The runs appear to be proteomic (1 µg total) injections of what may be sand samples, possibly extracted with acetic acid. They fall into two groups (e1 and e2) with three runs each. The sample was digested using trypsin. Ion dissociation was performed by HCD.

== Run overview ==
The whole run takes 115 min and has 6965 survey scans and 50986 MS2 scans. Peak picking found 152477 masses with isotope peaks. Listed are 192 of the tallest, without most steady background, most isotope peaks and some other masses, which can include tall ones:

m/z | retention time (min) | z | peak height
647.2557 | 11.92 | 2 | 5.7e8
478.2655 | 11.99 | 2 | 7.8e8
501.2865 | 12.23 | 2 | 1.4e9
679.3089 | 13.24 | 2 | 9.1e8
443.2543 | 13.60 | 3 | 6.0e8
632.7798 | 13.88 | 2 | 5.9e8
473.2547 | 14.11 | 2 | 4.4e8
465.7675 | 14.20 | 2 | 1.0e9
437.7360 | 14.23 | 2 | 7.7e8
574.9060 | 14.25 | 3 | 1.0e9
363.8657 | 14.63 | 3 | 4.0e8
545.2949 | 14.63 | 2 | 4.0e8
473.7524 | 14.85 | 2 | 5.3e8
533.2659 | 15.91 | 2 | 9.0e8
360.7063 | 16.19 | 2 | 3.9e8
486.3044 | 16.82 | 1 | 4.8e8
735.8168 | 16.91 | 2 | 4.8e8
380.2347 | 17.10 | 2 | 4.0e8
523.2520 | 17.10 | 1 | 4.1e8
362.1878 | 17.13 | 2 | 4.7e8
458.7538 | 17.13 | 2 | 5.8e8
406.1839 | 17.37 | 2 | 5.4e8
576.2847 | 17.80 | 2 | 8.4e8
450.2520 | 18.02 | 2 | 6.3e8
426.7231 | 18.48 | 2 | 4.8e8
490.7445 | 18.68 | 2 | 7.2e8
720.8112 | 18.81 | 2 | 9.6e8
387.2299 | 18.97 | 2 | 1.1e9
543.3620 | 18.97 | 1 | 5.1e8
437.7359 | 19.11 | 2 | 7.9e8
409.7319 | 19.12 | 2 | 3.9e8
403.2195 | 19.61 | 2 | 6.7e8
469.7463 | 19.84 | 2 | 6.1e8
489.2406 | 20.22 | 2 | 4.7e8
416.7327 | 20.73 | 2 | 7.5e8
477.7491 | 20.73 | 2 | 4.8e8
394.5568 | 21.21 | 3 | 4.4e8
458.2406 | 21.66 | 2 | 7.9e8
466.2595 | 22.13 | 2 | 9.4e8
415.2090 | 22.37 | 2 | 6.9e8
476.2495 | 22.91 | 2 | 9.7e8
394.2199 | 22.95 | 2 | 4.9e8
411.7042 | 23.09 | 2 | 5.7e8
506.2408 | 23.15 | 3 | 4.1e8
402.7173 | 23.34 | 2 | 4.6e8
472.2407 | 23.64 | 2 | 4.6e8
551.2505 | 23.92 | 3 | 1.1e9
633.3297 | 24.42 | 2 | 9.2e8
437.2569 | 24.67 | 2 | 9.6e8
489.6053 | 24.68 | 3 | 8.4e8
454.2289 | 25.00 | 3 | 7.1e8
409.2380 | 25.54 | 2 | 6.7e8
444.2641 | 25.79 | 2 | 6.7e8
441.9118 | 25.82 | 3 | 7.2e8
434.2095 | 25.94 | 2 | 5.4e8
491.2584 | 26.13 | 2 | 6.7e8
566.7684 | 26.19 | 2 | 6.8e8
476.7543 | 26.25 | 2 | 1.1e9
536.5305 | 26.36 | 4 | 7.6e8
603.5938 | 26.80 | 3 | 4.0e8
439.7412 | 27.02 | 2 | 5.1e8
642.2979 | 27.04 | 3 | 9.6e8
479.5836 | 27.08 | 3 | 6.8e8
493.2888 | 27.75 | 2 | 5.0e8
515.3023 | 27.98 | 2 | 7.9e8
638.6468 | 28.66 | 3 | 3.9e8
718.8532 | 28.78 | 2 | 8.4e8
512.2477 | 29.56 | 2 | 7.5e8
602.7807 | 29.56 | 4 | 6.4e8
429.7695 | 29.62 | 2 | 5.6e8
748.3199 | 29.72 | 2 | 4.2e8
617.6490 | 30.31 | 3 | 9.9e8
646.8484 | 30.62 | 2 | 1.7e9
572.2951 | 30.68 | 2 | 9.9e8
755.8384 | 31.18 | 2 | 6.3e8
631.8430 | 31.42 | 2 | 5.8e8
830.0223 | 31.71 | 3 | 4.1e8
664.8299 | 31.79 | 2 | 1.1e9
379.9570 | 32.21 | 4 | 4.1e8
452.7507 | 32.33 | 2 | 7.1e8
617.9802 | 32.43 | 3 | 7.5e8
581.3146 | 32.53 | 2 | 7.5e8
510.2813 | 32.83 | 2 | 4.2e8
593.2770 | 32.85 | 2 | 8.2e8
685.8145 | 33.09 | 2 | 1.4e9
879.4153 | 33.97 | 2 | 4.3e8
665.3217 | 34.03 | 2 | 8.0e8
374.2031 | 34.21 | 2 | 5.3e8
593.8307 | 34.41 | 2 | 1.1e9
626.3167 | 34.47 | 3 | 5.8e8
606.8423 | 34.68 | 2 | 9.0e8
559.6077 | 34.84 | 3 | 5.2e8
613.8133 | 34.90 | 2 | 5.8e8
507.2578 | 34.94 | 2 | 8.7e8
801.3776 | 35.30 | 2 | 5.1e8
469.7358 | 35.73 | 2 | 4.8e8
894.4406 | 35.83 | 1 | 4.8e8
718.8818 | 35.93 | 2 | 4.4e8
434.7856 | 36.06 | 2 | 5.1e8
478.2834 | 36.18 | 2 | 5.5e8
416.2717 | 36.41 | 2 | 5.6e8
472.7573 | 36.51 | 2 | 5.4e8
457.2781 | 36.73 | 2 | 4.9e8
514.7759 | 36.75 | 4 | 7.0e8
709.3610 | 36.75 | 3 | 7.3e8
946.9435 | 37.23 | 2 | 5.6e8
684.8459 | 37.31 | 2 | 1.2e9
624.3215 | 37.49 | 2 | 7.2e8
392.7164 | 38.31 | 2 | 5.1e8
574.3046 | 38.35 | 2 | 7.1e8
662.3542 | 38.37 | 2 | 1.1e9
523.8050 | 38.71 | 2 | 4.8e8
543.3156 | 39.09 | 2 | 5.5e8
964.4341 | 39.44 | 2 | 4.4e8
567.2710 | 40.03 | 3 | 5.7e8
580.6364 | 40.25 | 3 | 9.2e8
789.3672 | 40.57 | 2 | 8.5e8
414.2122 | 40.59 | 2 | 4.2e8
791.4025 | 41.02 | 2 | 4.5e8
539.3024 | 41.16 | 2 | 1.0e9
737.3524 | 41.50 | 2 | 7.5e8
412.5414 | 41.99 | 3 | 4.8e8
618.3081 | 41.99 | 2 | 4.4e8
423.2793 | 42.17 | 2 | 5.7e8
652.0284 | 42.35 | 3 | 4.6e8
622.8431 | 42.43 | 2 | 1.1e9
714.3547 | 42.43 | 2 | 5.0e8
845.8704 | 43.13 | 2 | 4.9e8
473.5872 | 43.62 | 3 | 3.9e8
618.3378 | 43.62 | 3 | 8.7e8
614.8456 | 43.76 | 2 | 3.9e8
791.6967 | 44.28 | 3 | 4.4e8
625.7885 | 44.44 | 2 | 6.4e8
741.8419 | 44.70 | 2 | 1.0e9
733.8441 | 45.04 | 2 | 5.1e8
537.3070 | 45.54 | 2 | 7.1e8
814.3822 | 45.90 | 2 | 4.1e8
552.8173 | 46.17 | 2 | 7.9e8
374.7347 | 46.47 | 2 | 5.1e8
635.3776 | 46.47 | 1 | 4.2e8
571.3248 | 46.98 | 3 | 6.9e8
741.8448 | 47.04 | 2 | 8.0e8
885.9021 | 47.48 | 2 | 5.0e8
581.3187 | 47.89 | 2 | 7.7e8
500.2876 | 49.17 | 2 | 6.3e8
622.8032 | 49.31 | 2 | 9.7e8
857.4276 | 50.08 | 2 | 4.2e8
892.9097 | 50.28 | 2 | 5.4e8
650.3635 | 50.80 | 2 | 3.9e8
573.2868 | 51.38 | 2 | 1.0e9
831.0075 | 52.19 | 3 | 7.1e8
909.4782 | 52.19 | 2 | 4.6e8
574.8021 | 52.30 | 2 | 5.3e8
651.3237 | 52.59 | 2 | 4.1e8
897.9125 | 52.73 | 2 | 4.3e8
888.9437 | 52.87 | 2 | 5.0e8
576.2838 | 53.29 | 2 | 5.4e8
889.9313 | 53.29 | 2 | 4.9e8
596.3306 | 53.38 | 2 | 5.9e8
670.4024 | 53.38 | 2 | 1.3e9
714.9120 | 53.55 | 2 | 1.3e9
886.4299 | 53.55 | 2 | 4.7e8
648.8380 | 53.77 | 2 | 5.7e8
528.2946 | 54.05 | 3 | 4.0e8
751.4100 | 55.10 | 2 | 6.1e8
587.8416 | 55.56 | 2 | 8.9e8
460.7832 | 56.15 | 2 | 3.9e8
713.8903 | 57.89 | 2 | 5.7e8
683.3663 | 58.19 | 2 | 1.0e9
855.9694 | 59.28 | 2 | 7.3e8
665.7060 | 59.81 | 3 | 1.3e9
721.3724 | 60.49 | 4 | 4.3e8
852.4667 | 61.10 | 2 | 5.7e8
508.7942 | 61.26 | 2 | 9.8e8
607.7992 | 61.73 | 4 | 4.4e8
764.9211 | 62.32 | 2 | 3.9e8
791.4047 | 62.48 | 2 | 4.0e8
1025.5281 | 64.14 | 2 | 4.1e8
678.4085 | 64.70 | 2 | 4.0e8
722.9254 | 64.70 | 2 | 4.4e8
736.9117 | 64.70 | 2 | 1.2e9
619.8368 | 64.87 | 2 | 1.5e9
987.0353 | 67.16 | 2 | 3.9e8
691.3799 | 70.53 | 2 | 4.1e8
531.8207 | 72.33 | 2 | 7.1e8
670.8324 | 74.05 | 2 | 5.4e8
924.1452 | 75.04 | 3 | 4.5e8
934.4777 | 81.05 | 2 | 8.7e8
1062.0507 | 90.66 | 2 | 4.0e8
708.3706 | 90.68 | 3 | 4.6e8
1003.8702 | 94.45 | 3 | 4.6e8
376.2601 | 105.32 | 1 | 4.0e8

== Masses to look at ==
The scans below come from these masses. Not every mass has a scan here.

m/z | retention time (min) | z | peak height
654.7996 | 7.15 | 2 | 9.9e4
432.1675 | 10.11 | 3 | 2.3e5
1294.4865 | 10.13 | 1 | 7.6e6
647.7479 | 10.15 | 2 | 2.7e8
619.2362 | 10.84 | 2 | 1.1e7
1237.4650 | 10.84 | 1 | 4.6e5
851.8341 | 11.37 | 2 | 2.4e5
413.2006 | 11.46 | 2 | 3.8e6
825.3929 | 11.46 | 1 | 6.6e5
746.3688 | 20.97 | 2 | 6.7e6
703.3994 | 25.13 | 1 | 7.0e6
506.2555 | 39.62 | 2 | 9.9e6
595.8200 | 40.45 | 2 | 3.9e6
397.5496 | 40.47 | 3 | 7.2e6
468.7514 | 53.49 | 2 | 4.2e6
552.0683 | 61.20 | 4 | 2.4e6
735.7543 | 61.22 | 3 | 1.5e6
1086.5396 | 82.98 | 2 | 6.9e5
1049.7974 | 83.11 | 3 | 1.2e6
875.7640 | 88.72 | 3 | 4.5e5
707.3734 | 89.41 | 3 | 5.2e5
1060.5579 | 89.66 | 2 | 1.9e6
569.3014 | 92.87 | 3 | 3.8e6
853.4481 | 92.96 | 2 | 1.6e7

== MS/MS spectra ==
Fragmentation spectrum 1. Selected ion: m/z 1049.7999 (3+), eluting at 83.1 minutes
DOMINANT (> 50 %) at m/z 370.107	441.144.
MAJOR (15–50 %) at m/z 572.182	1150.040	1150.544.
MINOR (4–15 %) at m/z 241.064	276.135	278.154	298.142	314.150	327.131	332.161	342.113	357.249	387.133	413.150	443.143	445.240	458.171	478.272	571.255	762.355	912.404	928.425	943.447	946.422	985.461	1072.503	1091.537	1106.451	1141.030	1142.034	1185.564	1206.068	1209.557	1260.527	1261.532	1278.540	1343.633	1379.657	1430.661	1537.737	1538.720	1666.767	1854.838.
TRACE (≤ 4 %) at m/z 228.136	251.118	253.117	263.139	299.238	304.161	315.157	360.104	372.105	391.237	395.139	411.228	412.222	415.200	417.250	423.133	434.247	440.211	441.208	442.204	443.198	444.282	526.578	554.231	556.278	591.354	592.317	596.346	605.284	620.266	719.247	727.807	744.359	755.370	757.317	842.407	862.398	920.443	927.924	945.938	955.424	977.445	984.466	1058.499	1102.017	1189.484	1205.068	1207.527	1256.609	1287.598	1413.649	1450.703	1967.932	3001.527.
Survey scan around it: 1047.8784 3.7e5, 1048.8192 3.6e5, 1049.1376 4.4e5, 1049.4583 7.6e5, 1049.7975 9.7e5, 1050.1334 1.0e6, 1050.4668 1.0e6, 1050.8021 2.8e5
Possible sequences:
#1 DEDIFHSFDTAPDNLSSADNSMFFSPLK - 0.90
Peak annotations: y3 +PLK (357.249); y4 +S (444.282); y5 +F (591.354); y10 (1185.564); y11 +A (1256.609); y12 +S (1343.633); y13 +S (1430.661); b3 +DED (360.104); b5 +IF (620.266); b6 +H (757.317); b9 +SFD (1106.451); b11 +TA (1278.540); y13-NH3 (1413.649); b10-H2O (1189.484); b11-H2O (1260.527); b11-H2O M+1 (1261.532)

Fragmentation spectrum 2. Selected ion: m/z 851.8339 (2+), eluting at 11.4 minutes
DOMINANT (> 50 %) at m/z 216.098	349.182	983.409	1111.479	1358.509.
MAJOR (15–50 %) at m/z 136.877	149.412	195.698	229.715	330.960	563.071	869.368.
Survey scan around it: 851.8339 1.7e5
Possible sequences:
#1 SQESC[Carbamidomethyl]QNC[Carbamidomethyl]C[Carbamidomethyl]SISSR - 0.90
Peak annotations: y3 +SSR (349.182); y7 (869.368); y8 +N (983.409); y9 +Q (1111.479); y11 +SC[Carbamidomethyl] (1358.509); b2 +SQ (216.098)

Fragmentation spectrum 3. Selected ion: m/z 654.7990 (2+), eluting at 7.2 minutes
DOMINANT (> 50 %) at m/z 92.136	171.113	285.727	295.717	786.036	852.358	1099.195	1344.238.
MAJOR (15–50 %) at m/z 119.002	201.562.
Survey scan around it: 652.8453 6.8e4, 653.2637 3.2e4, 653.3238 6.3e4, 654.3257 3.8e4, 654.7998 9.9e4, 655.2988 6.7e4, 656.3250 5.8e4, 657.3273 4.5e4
Possible sequences:
#1 AVATNSEGSDETK - 0.60
Peak annotations: y8 (852.358); b2 +AV (171.113)

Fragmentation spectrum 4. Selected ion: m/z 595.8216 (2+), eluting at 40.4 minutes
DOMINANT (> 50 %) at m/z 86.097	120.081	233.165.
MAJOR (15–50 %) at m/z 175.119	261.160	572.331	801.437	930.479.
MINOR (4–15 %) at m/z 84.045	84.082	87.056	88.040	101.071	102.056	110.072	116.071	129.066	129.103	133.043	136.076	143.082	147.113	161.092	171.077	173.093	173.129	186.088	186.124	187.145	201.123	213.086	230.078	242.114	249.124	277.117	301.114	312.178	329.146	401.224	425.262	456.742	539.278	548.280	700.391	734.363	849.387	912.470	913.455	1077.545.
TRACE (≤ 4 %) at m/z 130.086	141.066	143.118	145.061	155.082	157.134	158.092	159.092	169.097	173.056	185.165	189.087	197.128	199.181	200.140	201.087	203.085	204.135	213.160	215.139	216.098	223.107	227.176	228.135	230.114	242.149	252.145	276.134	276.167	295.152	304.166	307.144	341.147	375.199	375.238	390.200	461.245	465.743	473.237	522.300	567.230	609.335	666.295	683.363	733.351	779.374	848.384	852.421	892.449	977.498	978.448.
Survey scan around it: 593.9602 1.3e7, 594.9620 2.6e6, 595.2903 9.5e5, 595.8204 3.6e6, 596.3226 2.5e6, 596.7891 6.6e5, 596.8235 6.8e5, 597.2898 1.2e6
Possible sequences:
#1 LFETQFIHR - 0.99
Peak annotations: y1 +R (175.119); y2 +H (312.178); y3 +I (425.262); y4 +F (572.331); y5 +Q (700.391); y6 +T (801.437); y6^2 (401.224); y7 +E (930.479); y7^2 (465.743); y8 +F (1077.545); y8^2 (539.278); b2 +LF (261.160); b3 +E (390.200); y1-NH3 (158.092); y2-NH3 (295.152); y5-NH3 (683.363); y7-H2O (912.470); y7-NH3 (913.455); y7-H2O^2 (456.742); b4-H2O (473.237); a2 (233.165); int(TQ) (230.114); int(FE-CO) (249.124); int(QF) (276.134); int(FE) (277.117); imm. E-H2O (84.045); imm. L/I (86.097); imm. Q (101.071); imm. E (102.056); imm. H (110.072); imm. F (120.081)
Further peaks fit a co-eluting peptide: DGGALIVMEC[Carbamidomethyl]K (2+, m/z 596.79): y1 (147.113); b2 (173.056); b3 (230.078); b4 (301.114); y2 (307.144); y4 (567.230); y5 (666.295); y6 (779.374)

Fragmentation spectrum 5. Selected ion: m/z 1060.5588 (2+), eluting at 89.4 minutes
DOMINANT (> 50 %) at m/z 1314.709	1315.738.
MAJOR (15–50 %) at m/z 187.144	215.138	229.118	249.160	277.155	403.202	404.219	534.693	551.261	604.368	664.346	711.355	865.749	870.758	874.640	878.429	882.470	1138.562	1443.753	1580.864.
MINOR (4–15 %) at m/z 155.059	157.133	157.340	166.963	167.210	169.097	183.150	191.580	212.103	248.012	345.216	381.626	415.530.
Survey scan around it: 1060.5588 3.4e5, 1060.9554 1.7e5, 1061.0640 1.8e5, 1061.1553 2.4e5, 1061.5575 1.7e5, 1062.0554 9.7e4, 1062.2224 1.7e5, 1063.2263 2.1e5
Possible sequences:
#1 YLADTLEPEEELLAVISSK - 0.60
Peak annotations: y6 (604.368); y12 (1314.709); y13 +E (1443.753); b2 +YL (277.155); a2 (249.160); int(PEEELL) (711.355)

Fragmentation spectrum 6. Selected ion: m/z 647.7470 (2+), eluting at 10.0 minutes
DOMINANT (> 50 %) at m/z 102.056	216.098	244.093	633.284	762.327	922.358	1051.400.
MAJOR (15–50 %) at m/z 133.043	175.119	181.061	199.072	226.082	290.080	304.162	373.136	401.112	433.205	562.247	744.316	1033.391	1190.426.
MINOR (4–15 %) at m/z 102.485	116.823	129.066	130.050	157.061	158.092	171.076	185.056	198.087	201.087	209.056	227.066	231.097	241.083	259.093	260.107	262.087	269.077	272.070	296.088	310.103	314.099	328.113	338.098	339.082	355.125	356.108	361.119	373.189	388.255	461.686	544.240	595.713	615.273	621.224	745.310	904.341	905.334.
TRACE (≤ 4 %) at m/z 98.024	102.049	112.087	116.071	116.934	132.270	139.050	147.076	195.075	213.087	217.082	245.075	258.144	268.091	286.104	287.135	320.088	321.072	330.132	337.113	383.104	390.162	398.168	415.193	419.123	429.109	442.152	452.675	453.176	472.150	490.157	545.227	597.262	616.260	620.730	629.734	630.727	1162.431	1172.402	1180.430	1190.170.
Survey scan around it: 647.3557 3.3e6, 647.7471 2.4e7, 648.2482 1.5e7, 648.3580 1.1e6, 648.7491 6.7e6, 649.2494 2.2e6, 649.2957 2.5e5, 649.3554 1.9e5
Possible sequences:
#1 NEEC[Carbamidomethyl]EAEEER - 0.99
Peak annotations: y1 +R (175.119); y2 +E (304.162); y3 +E (433.205); y4 +E (562.247); y5 +A (633.284); y6 +E (762.327); y7 +C[Carbamidomethyl] (922.358); y7^2 (461.686); y8 +E (1051.400); b2 +NE (244.093); b3 +E (373.136); y1-NH3 (158.092); y2-NH3 (287.135); y3-H2O (415.193); y4-H2O (544.240); y5-H2O (615.273); y5-NH3 (616.260); y6-H2O (744.316); y7-H2O (904.341); y7-NH3 (905.334); y7-H2O^2 (452.675); y8-H2O (1033.391); y9-H2O (1162.431); b2-H2O (226.082); b2-NH3 (227.066); b3-H2O (355.125); b3-NH3 (356.108); a2 (216.098); int(EA) (201.087); int(EE-CO) (231.097); int(EE-H2O) (241.083); int(EE) (259.093); int(EC[Carbamidomethyl]-CO) (262.087); int(EC[Carbamidomethyl]-H2O) (272.070); int(EC[Carbamidomethyl]) (290.080); int(EAE) (330.132); int(C[Carbamidomethyl]EA) (361.119); int(EEC[Carbamidomethyl]-H2O) (401.112); int(EEC[Carbamidomethyl]) (419.123); int(EC[Carbamidomethyl]EA) (490.157); imm. E (102.056); imm. R-NH3 (112.087); imm. C(cam) (133.043); y7-H2O^2 M+1 (453.176)

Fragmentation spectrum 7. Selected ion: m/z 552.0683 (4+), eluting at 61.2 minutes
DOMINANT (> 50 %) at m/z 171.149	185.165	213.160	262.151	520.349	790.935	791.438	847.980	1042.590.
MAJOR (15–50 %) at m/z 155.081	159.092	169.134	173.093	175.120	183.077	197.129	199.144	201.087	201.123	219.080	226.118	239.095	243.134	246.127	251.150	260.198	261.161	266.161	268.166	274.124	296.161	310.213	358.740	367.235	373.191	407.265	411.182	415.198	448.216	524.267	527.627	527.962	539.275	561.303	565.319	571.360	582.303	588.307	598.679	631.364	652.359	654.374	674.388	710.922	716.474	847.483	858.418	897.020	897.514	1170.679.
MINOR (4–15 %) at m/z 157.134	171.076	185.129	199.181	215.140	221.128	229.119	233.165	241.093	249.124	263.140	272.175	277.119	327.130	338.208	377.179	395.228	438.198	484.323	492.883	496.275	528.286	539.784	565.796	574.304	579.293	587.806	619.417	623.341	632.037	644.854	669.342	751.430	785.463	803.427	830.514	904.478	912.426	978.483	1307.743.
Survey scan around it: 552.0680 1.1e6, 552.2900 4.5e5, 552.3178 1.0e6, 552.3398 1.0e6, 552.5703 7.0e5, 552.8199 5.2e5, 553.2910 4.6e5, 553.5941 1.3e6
Possible sequences:
#1 EAIVVLC[Carbamidomethyl]IHKPDNPVLFLK - 0.99
Peak annotations: y2 +LK (260.198); y3 +F (407.265); y4 +L (520.349); y5 +V (619.417); y5^2 (310.213); y6 +P (716.474); y6^2 (358.740); y7 +N (830.514); y9 +PD (1042.590); y10 +K (1170.679); y11 +H (1307.743); y11^2 (654.374); y12^2 +I (710.922); y13^2 +C[Carbamidomethyl] (790.935); y13^3 (527.627); y14^2 +L (847.483); y14^3 (565.319); y15^2 +V (897.020); y16^3 +V (631.364); b2 +EA (201.087); b2-H2O (183.077); b3-H2O (296.161); b4-H2O (395.228); a2 (173.093); int(PDN) (327.130); int(VLC[Carbamidomethyl]) (373.191); int(C[Carbamidomethyl]IH) (411.182); int(LC[Carbamidomethyl]IH) (524.267); int(C[Carbamidomethyl]IHK) (539.275); y13^3 M+1 (527.962); y13^2 M+1 (791.438); y14^2 M+1 (847.980); y15^2 M+1 (897.514)

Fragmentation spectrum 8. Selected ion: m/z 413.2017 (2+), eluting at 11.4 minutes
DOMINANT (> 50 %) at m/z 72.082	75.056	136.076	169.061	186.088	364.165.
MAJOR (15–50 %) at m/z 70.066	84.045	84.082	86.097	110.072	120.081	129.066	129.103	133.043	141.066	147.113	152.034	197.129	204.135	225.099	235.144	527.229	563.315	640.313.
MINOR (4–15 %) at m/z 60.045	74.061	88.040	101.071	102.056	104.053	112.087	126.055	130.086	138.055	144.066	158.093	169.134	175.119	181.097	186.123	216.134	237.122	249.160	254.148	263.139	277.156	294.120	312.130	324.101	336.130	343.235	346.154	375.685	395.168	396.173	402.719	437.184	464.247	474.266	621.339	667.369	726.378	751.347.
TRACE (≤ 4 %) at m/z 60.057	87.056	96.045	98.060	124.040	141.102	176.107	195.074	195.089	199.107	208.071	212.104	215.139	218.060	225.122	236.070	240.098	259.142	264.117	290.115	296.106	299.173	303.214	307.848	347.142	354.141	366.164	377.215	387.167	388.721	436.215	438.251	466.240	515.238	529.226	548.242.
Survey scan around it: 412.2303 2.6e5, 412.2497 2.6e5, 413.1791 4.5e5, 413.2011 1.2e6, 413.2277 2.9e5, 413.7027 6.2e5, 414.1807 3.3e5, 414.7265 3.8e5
Possible sequences:
#1 GQLYC[Carbamidomethyl]GK - 0.99
Peak annotations: y1 +K (147.113); y2 +G (204.135); y3 +C[Carbamidomethyl] (364.165); y4 +Y (527.229); y4^2 (264.117); y5 +L (640.313); b2 +GQ (186.088); b3 +L (299.173); y1-H2O (129.103); y1-NH3 (130.086); y2-H2O (186.123); y3-H2O (346.154); y3-NH3 (347.142); y6-NH3 (751.347); b2-NH3 (169.061); a2 (158.093); int(LYC[Carbamidomethyl]) (437.184); imm. Q-NH3 (84.045); imm. K-NH3 (84.082); imm. L/I (86.097); imm. Q (101.071); imm. C(cam) (133.043); imm. Y (136.076)

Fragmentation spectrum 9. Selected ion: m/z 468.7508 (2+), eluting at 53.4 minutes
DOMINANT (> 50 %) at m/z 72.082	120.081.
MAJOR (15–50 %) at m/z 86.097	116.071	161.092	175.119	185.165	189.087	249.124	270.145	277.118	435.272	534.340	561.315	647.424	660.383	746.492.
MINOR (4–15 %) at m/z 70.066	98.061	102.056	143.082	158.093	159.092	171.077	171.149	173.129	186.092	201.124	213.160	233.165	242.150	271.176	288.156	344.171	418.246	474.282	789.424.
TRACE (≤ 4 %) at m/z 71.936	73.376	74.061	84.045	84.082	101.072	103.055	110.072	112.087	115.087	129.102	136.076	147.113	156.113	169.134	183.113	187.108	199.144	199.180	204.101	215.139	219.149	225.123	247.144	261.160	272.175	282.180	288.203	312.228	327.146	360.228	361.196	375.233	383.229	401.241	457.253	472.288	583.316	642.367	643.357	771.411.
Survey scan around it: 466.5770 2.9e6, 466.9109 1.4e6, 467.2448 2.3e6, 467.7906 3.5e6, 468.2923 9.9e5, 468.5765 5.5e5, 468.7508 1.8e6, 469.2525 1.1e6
Possible sequences:
#1 FEVSLWR - 0.99
Peak annotations: y1 +R (175.119); y2 +W (361.196); y3 +L (474.282); y4 +S (561.315); y5 +V (660.383); y6 +E (789.424); b2 +FE (277.118); y1-NH3 (158.093); y2-NH3 (344.171); y3-NH3 (457.253); y5-H2O (642.367); y5-NH3 (643.357); y6-H2O (771.411); a2 (249.124); int(SL-CO) (173.129); int(SL-H2O) (183.113); int(VS) (187.108); int(SL) (201.124); imm. V (72.082); imm. E-H2O (84.045); imm. L/I (86.097); imm. E (102.056); imm. R-NH3 (112.087); imm. F (120.081); imm. W (159.092)
Further peaks fit a co-eluting peptide: STVLVFLR (2+, m/z 467.79): b2 (189.087); b3 (288.156); y2 (288.203); b4 (401.241); y3 (435.272); y4 (534.340); y5 (647.424); y6 (746.492)

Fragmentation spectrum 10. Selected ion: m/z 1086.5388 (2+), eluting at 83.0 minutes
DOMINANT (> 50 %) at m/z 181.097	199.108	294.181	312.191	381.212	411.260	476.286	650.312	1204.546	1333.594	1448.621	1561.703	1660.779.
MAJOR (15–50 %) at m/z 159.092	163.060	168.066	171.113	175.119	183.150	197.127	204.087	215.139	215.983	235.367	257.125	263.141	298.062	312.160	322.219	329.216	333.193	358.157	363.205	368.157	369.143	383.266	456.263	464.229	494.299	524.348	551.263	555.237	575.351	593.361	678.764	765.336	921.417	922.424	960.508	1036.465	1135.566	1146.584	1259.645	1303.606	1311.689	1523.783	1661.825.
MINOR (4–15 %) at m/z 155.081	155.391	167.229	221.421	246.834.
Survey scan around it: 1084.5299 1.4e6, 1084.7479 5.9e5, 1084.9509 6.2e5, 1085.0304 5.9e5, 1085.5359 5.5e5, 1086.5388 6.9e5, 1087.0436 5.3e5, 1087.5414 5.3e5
Possible sequences:
#1 SLPTLVLDEPADGVDWMWK - 0.99
Peak annotations: y2 +WK (333.193); y3 +M (464.229); y4 +W (650.312); y5 +D (765.336); y7 +GV (921.417); y8 +D (1036.465); y10 +PA (1204.546); y11 +E (1333.594); y12 +D (1448.621); y13 +L (1561.703); y14 +V (1660.779); b4-H2O (381.212); b5-H2O (494.299); b6-H2O (593.361); int(LPT-H2O) (294.181); int(LPT) (312.191); int(PTLV) (411.260); int(PTLVL) (524.348); imm. W (159.092); y7 M+1 (922.424)

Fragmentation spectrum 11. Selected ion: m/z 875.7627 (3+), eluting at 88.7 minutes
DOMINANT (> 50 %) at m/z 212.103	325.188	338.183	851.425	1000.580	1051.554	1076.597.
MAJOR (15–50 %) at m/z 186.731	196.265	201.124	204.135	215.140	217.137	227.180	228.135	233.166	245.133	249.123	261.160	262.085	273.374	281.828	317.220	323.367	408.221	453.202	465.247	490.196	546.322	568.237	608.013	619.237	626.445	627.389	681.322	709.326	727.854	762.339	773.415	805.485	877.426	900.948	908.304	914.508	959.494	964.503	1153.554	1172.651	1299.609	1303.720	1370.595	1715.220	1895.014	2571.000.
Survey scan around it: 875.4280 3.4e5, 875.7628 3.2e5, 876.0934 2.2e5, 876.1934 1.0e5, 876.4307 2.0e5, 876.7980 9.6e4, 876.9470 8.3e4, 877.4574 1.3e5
Possible sequences:
#1 C[Carbamidomethyl]TEVEC[Carbamidomethyl]EVNSLNLGDVFILDLGK with an M+1 precursor - 0.90
Peak annotations: y2 +GK (204.135); y3 +L (317.220); y7 (805.485); y10 +GDV (1076.597); y12 +NL (1303.720); b2 +C[Carbamidomethyl]T (262.085); b4 +EV (490.196); b5 +E (619.237); b7 +C[Carbamidomethyl]E (908.304); y11-NH3 (1172.651); y17-H2O^2 (914.508)

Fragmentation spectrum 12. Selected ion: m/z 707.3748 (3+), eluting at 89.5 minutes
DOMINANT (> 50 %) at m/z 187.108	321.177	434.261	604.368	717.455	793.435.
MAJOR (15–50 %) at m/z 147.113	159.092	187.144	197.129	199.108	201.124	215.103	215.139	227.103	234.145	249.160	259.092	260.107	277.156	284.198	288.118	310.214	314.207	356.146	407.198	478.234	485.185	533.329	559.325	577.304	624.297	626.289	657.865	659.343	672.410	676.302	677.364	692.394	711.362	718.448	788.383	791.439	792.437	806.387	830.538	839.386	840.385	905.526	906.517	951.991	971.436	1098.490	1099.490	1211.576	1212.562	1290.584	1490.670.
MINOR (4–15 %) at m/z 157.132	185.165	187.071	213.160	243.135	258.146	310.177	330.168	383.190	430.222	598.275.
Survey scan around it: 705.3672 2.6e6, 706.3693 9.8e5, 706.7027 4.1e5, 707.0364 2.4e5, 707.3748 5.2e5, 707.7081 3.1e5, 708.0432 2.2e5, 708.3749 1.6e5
Possible sequences:
#1 YLADTLEPEEELLAVISSK - 0.99
Peak annotations: y1 +K (147.113); y2 +S (234.145); y3 +S (321.177); y4 +I (434.261); y5 +V (533.329); y6 +A (604.368); y7 +L (717.455); y8 +L (830.538); y12^2 (657.865); b2 +YL (277.156); b7 (806.387); b11 (1290.584); b6-H2O (659.343); b7-H2O (788.383); a2 (249.160); int(LAV) (284.198); int(ADT) (288.118); int(DTL) (330.168); int(EPE) (356.146); int(PEEEL) (598.275); int(PEEELL) (711.362)

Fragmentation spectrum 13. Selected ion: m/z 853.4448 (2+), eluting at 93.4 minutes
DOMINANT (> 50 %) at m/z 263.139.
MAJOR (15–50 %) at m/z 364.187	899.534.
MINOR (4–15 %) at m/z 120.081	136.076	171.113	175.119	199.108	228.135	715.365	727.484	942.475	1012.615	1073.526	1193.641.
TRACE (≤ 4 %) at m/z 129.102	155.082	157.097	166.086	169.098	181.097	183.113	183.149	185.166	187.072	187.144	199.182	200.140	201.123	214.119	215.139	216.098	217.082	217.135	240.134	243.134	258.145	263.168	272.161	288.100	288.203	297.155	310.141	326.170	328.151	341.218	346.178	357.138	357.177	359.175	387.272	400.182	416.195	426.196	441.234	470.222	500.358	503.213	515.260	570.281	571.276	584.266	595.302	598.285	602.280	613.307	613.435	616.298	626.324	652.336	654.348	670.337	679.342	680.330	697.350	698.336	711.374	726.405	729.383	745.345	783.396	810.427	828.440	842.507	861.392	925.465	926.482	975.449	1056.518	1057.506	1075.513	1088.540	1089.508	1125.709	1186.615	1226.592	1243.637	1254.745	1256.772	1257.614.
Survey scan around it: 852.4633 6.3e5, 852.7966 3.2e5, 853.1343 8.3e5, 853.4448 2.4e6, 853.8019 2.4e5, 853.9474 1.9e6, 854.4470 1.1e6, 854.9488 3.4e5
Possible sequences:
#1 VGASESALLNMLGVTPF - 0.99
Peak annotations: y1 +F (166.086); y2 +P (263.139); y3 +T (364.187); b2 +VG (157.097); b3 +A (228.135); b7 (602.280); b8 +L (715.365); b9 +L (828.440); b11 +NM (1073.526); b12 +L (1186.615); b13 +G (1243.637); y3-H2O (346.178); b4-H2O (297.155); b5-H2O (426.196); b7-H2O (584.266); b8-H2O (697.350); b10-NH3 (925.465); a2 (129.102); a3 (200.140); int(LG) (171.113); int(TP-H2O) (181.097); int(VT-H2O) (183.113); int(TP) (199.108); int(VT) (201.123); int(GAS) (216.098); int(SE) (217.082); int(GVT-H2O) (240.134); int(GVT) (258.145); int(SAL) (272.161); int(LLN) (341.218); int(LNM) (359.175); int(NMLG) (416.195); imm. F (120.081)

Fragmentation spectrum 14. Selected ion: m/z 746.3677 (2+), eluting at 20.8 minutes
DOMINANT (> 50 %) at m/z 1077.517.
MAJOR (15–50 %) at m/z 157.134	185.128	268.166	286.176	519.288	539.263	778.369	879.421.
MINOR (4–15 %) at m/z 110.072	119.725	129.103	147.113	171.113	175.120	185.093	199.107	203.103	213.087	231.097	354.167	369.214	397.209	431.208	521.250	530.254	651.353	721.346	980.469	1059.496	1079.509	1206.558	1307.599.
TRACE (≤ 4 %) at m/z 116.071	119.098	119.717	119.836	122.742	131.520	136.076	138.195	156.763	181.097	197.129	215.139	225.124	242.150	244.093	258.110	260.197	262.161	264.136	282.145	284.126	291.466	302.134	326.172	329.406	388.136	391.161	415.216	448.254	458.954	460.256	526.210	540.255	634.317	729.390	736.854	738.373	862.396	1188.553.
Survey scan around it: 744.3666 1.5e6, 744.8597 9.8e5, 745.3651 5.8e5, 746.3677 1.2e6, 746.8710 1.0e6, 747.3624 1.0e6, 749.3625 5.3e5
Possible sequences:
#1 ALTEPTTGSDASSVR - 0.99
Peak annotations: y1 +R (175.120); y4 +SSV (448.254); y5 +A (519.288); y6 +D (634.317); y7 +S (721.346); y8 +G (778.369); y9 +T (879.421); y10 +T (980.469); y11 +P (1077.517); y11^2 (539.263); y12 +E (1206.558); y13 +T (1307.599); b2 +AL (185.128); b3 +T (286.176); b4 +E (415.216); y9-NH3 (862.396); y9-H2O^2 (431.208); y11-H2O (1059.496); y11-H2O^2 (530.254); y12-H2O (1188.553); b3-H2O (268.166); b4-H2O (397.209); a2 (157.134); int(PT-CO) (171.113); int(PT-H2O) (181.097); int(TT-H2O) (185.093); int(LT-H2O) (197.129); int(PT) (199.107); int(TT) (203.103); int(TE-H2O) (213.087); int(LT) (215.139); int(TE) (231.097)

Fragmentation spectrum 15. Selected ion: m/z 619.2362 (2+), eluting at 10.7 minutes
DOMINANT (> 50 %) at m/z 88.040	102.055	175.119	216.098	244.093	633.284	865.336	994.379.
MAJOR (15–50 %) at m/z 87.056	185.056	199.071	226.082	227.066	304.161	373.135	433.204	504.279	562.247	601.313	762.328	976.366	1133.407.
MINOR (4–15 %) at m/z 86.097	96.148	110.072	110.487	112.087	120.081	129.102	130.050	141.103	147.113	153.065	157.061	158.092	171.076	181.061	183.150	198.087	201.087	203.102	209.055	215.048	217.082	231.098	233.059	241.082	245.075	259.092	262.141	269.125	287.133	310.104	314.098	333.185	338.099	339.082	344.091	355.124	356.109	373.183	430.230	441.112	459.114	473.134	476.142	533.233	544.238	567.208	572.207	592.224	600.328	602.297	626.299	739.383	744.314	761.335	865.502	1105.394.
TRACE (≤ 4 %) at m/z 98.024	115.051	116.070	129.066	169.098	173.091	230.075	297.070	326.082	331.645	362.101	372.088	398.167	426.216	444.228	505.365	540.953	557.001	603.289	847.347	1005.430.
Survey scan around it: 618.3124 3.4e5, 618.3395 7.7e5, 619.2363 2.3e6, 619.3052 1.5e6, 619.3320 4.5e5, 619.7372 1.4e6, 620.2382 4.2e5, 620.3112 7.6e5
Against scan 6, this peptide measures about 57.02 Da lighter. The peaks in common include scan 6's b2, b3, y1, y2, y3, y4, y5 and y6. Moved by the same mass: that scan's y7 to 865.336, y8 to 994.379.
Possible sequences:
#1 NEECEAEEER - 0.99
Peak annotations: y1 +R (175.119); y2 +E (304.161); y3 +E (433.204); y4 +E (562.247); y5 +A (633.284); y6 +E (762.328); y7 +C (865.336); y8 +E (994.379); b2 +NE (244.093); b3 +E (373.135); b4 +C (476.142); y1-NH3 (158.092); y2-NH3 (287.133); y4-H2O (544.238); y6-H2O (744.314); y8-H2O (976.366); b2-H2O (226.082); b2-NH3 (227.066); b3-H2O (355.124); b3-NH3 (356.109); b4-NH3 (459.114); a1 (87.056); a2 (216.098); int(EA-CO) (173.091); int(EA) (201.087); int(EC-H2O) (215.048); int(EE-CO) (231.098); int(EC) (233.059); int(EE-H2O) (241.082); int(EE) (259.092); int(EEC-H2O) (344.091); int(EEC) (362.101); imm. E (102.055); imm. R-NH3 (112.087)

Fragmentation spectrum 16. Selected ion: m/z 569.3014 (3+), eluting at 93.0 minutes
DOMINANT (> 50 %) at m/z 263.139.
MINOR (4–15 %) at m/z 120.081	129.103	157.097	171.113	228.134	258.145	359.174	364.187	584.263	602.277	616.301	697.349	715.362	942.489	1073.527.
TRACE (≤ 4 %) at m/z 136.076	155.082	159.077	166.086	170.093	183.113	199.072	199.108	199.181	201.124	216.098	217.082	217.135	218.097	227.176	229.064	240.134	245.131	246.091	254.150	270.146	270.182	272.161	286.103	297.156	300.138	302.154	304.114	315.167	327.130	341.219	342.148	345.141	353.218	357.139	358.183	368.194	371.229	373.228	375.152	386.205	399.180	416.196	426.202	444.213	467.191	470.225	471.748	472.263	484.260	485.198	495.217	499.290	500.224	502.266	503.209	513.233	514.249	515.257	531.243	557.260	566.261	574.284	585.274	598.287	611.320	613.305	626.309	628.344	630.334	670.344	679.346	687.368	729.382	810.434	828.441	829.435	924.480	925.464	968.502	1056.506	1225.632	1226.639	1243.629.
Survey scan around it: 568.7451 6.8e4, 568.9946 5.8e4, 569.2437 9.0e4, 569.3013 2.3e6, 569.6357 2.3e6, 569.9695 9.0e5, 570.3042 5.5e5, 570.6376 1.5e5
Same neutral mass as scan 13, in a different charge state and at about the same time. Shared peaks include scan 13's b7, b8, b9, b11, b13, y1, y2 and y3.
Possible sequences:
#1 VGASESALLNMLGVTPF - 0.99
Peak annotations: y1 +F (166.086); y2 +P (263.139); y3 +T (364.187); b2 +VG (157.097); b3 +A (228.134); b4 +S (315.167); b5 +E (444.213); b6 +S (531.243); b7 +A (602.277); b8 +L (715.362); b9 +L (828.441); b10 +N (942.489); b11 +M (1073.527); b13 +LG (1243.629); y5-H2O (502.266); b4-H2O (297.156); b5-H2O (426.202); b6-H2O (513.233); b7-H2O (584.263); b8-H2O (697.349); b9-H2O (810.434); b10-H2O (924.480); b10-NH3 (925.464); b11-NH3 (1056.506); b13-H2O (1225.632); a2 (129.103); a7 (574.284); a8 (687.368); int(AS) (159.077); int(LG) (171.113); int(VT-H2O) (183.113); int(SE-H2O) (199.072); int(TP) (199.108); int(LL-CO) (199.181); int(VT) (201.124); int(GAS) (216.098); int(SE) (217.082); int(ML-CO) (217.135); int(NM-CO) (218.097); int(LL) (227.176); int(GVT-H2O) (240.134); int(ML) (245.131); int(NM) (246.091); int(SAL-H2O) (254.150); int(GVT) (258.145); int(LGV) (270.182); int(SAL) (272.161); int(SES-H2O) (286.103); int(MLG) (302.154); int(SES) (304.114); int(LLN) (341.219); int(GASE) (345.141); int(LNM) (359.174); int(LGVT) (371.229); int(ASES) (375.152); int(NMLG) (416.196); int(LLNM) (472.263); imm. F (120.081)

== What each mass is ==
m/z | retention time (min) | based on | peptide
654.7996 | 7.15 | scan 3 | AVATNSEGSDETK (uncertain)
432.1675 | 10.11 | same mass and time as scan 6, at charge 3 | NEEC[Carbamidomethyl]EAEEER
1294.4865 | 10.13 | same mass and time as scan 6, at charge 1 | NEEC[Carbamidomethyl]EAEEER
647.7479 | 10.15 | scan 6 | NEEC[Carbamidomethyl]EAEEER
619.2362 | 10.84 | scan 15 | NEECEAEEER
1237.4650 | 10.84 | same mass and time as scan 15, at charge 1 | NEECEAEEER
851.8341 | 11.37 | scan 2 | SQESC[Carbamidomethyl]QNC[Carbamidomethyl]C[Carbamidomethyl]SISSR
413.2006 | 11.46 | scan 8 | GQLYC[Carbamidomethyl]GK
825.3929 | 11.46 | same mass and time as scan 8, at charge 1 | GQLYC[Carbamidomethyl]GK
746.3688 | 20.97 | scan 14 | ALTEPTTGSDASSVR
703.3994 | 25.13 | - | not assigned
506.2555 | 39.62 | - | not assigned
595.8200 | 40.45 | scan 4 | LFETQFIHR
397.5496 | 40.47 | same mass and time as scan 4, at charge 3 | LFETQFIHR
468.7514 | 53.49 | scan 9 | FEVSLWR
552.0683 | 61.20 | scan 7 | EAIVVLC[Carbamidomethyl]IHKPDNPVLFLK
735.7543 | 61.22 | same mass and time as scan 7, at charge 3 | EAIVVLC[Carbamidomethyl]IHKPDNPVLFLK
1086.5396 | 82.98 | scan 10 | SLPTLVLDEPADGVDWMWK
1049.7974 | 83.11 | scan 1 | DEDIFHSFDTAPDNLSSADNSMFFSPLK
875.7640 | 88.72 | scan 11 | C[Carbamidomethyl]TEVEC[Carbamidomethyl]EVNSLNLGDVFILDLGK with an M+1 precursor
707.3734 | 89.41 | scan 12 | YLADTLEPEEELLAVISSK
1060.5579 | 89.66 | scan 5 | YLADTLEPEEELLAVISSK (uncertain)
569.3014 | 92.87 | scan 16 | VGASESALLNMLGVTPF
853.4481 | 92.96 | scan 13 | VGASESALLNMLGVTPF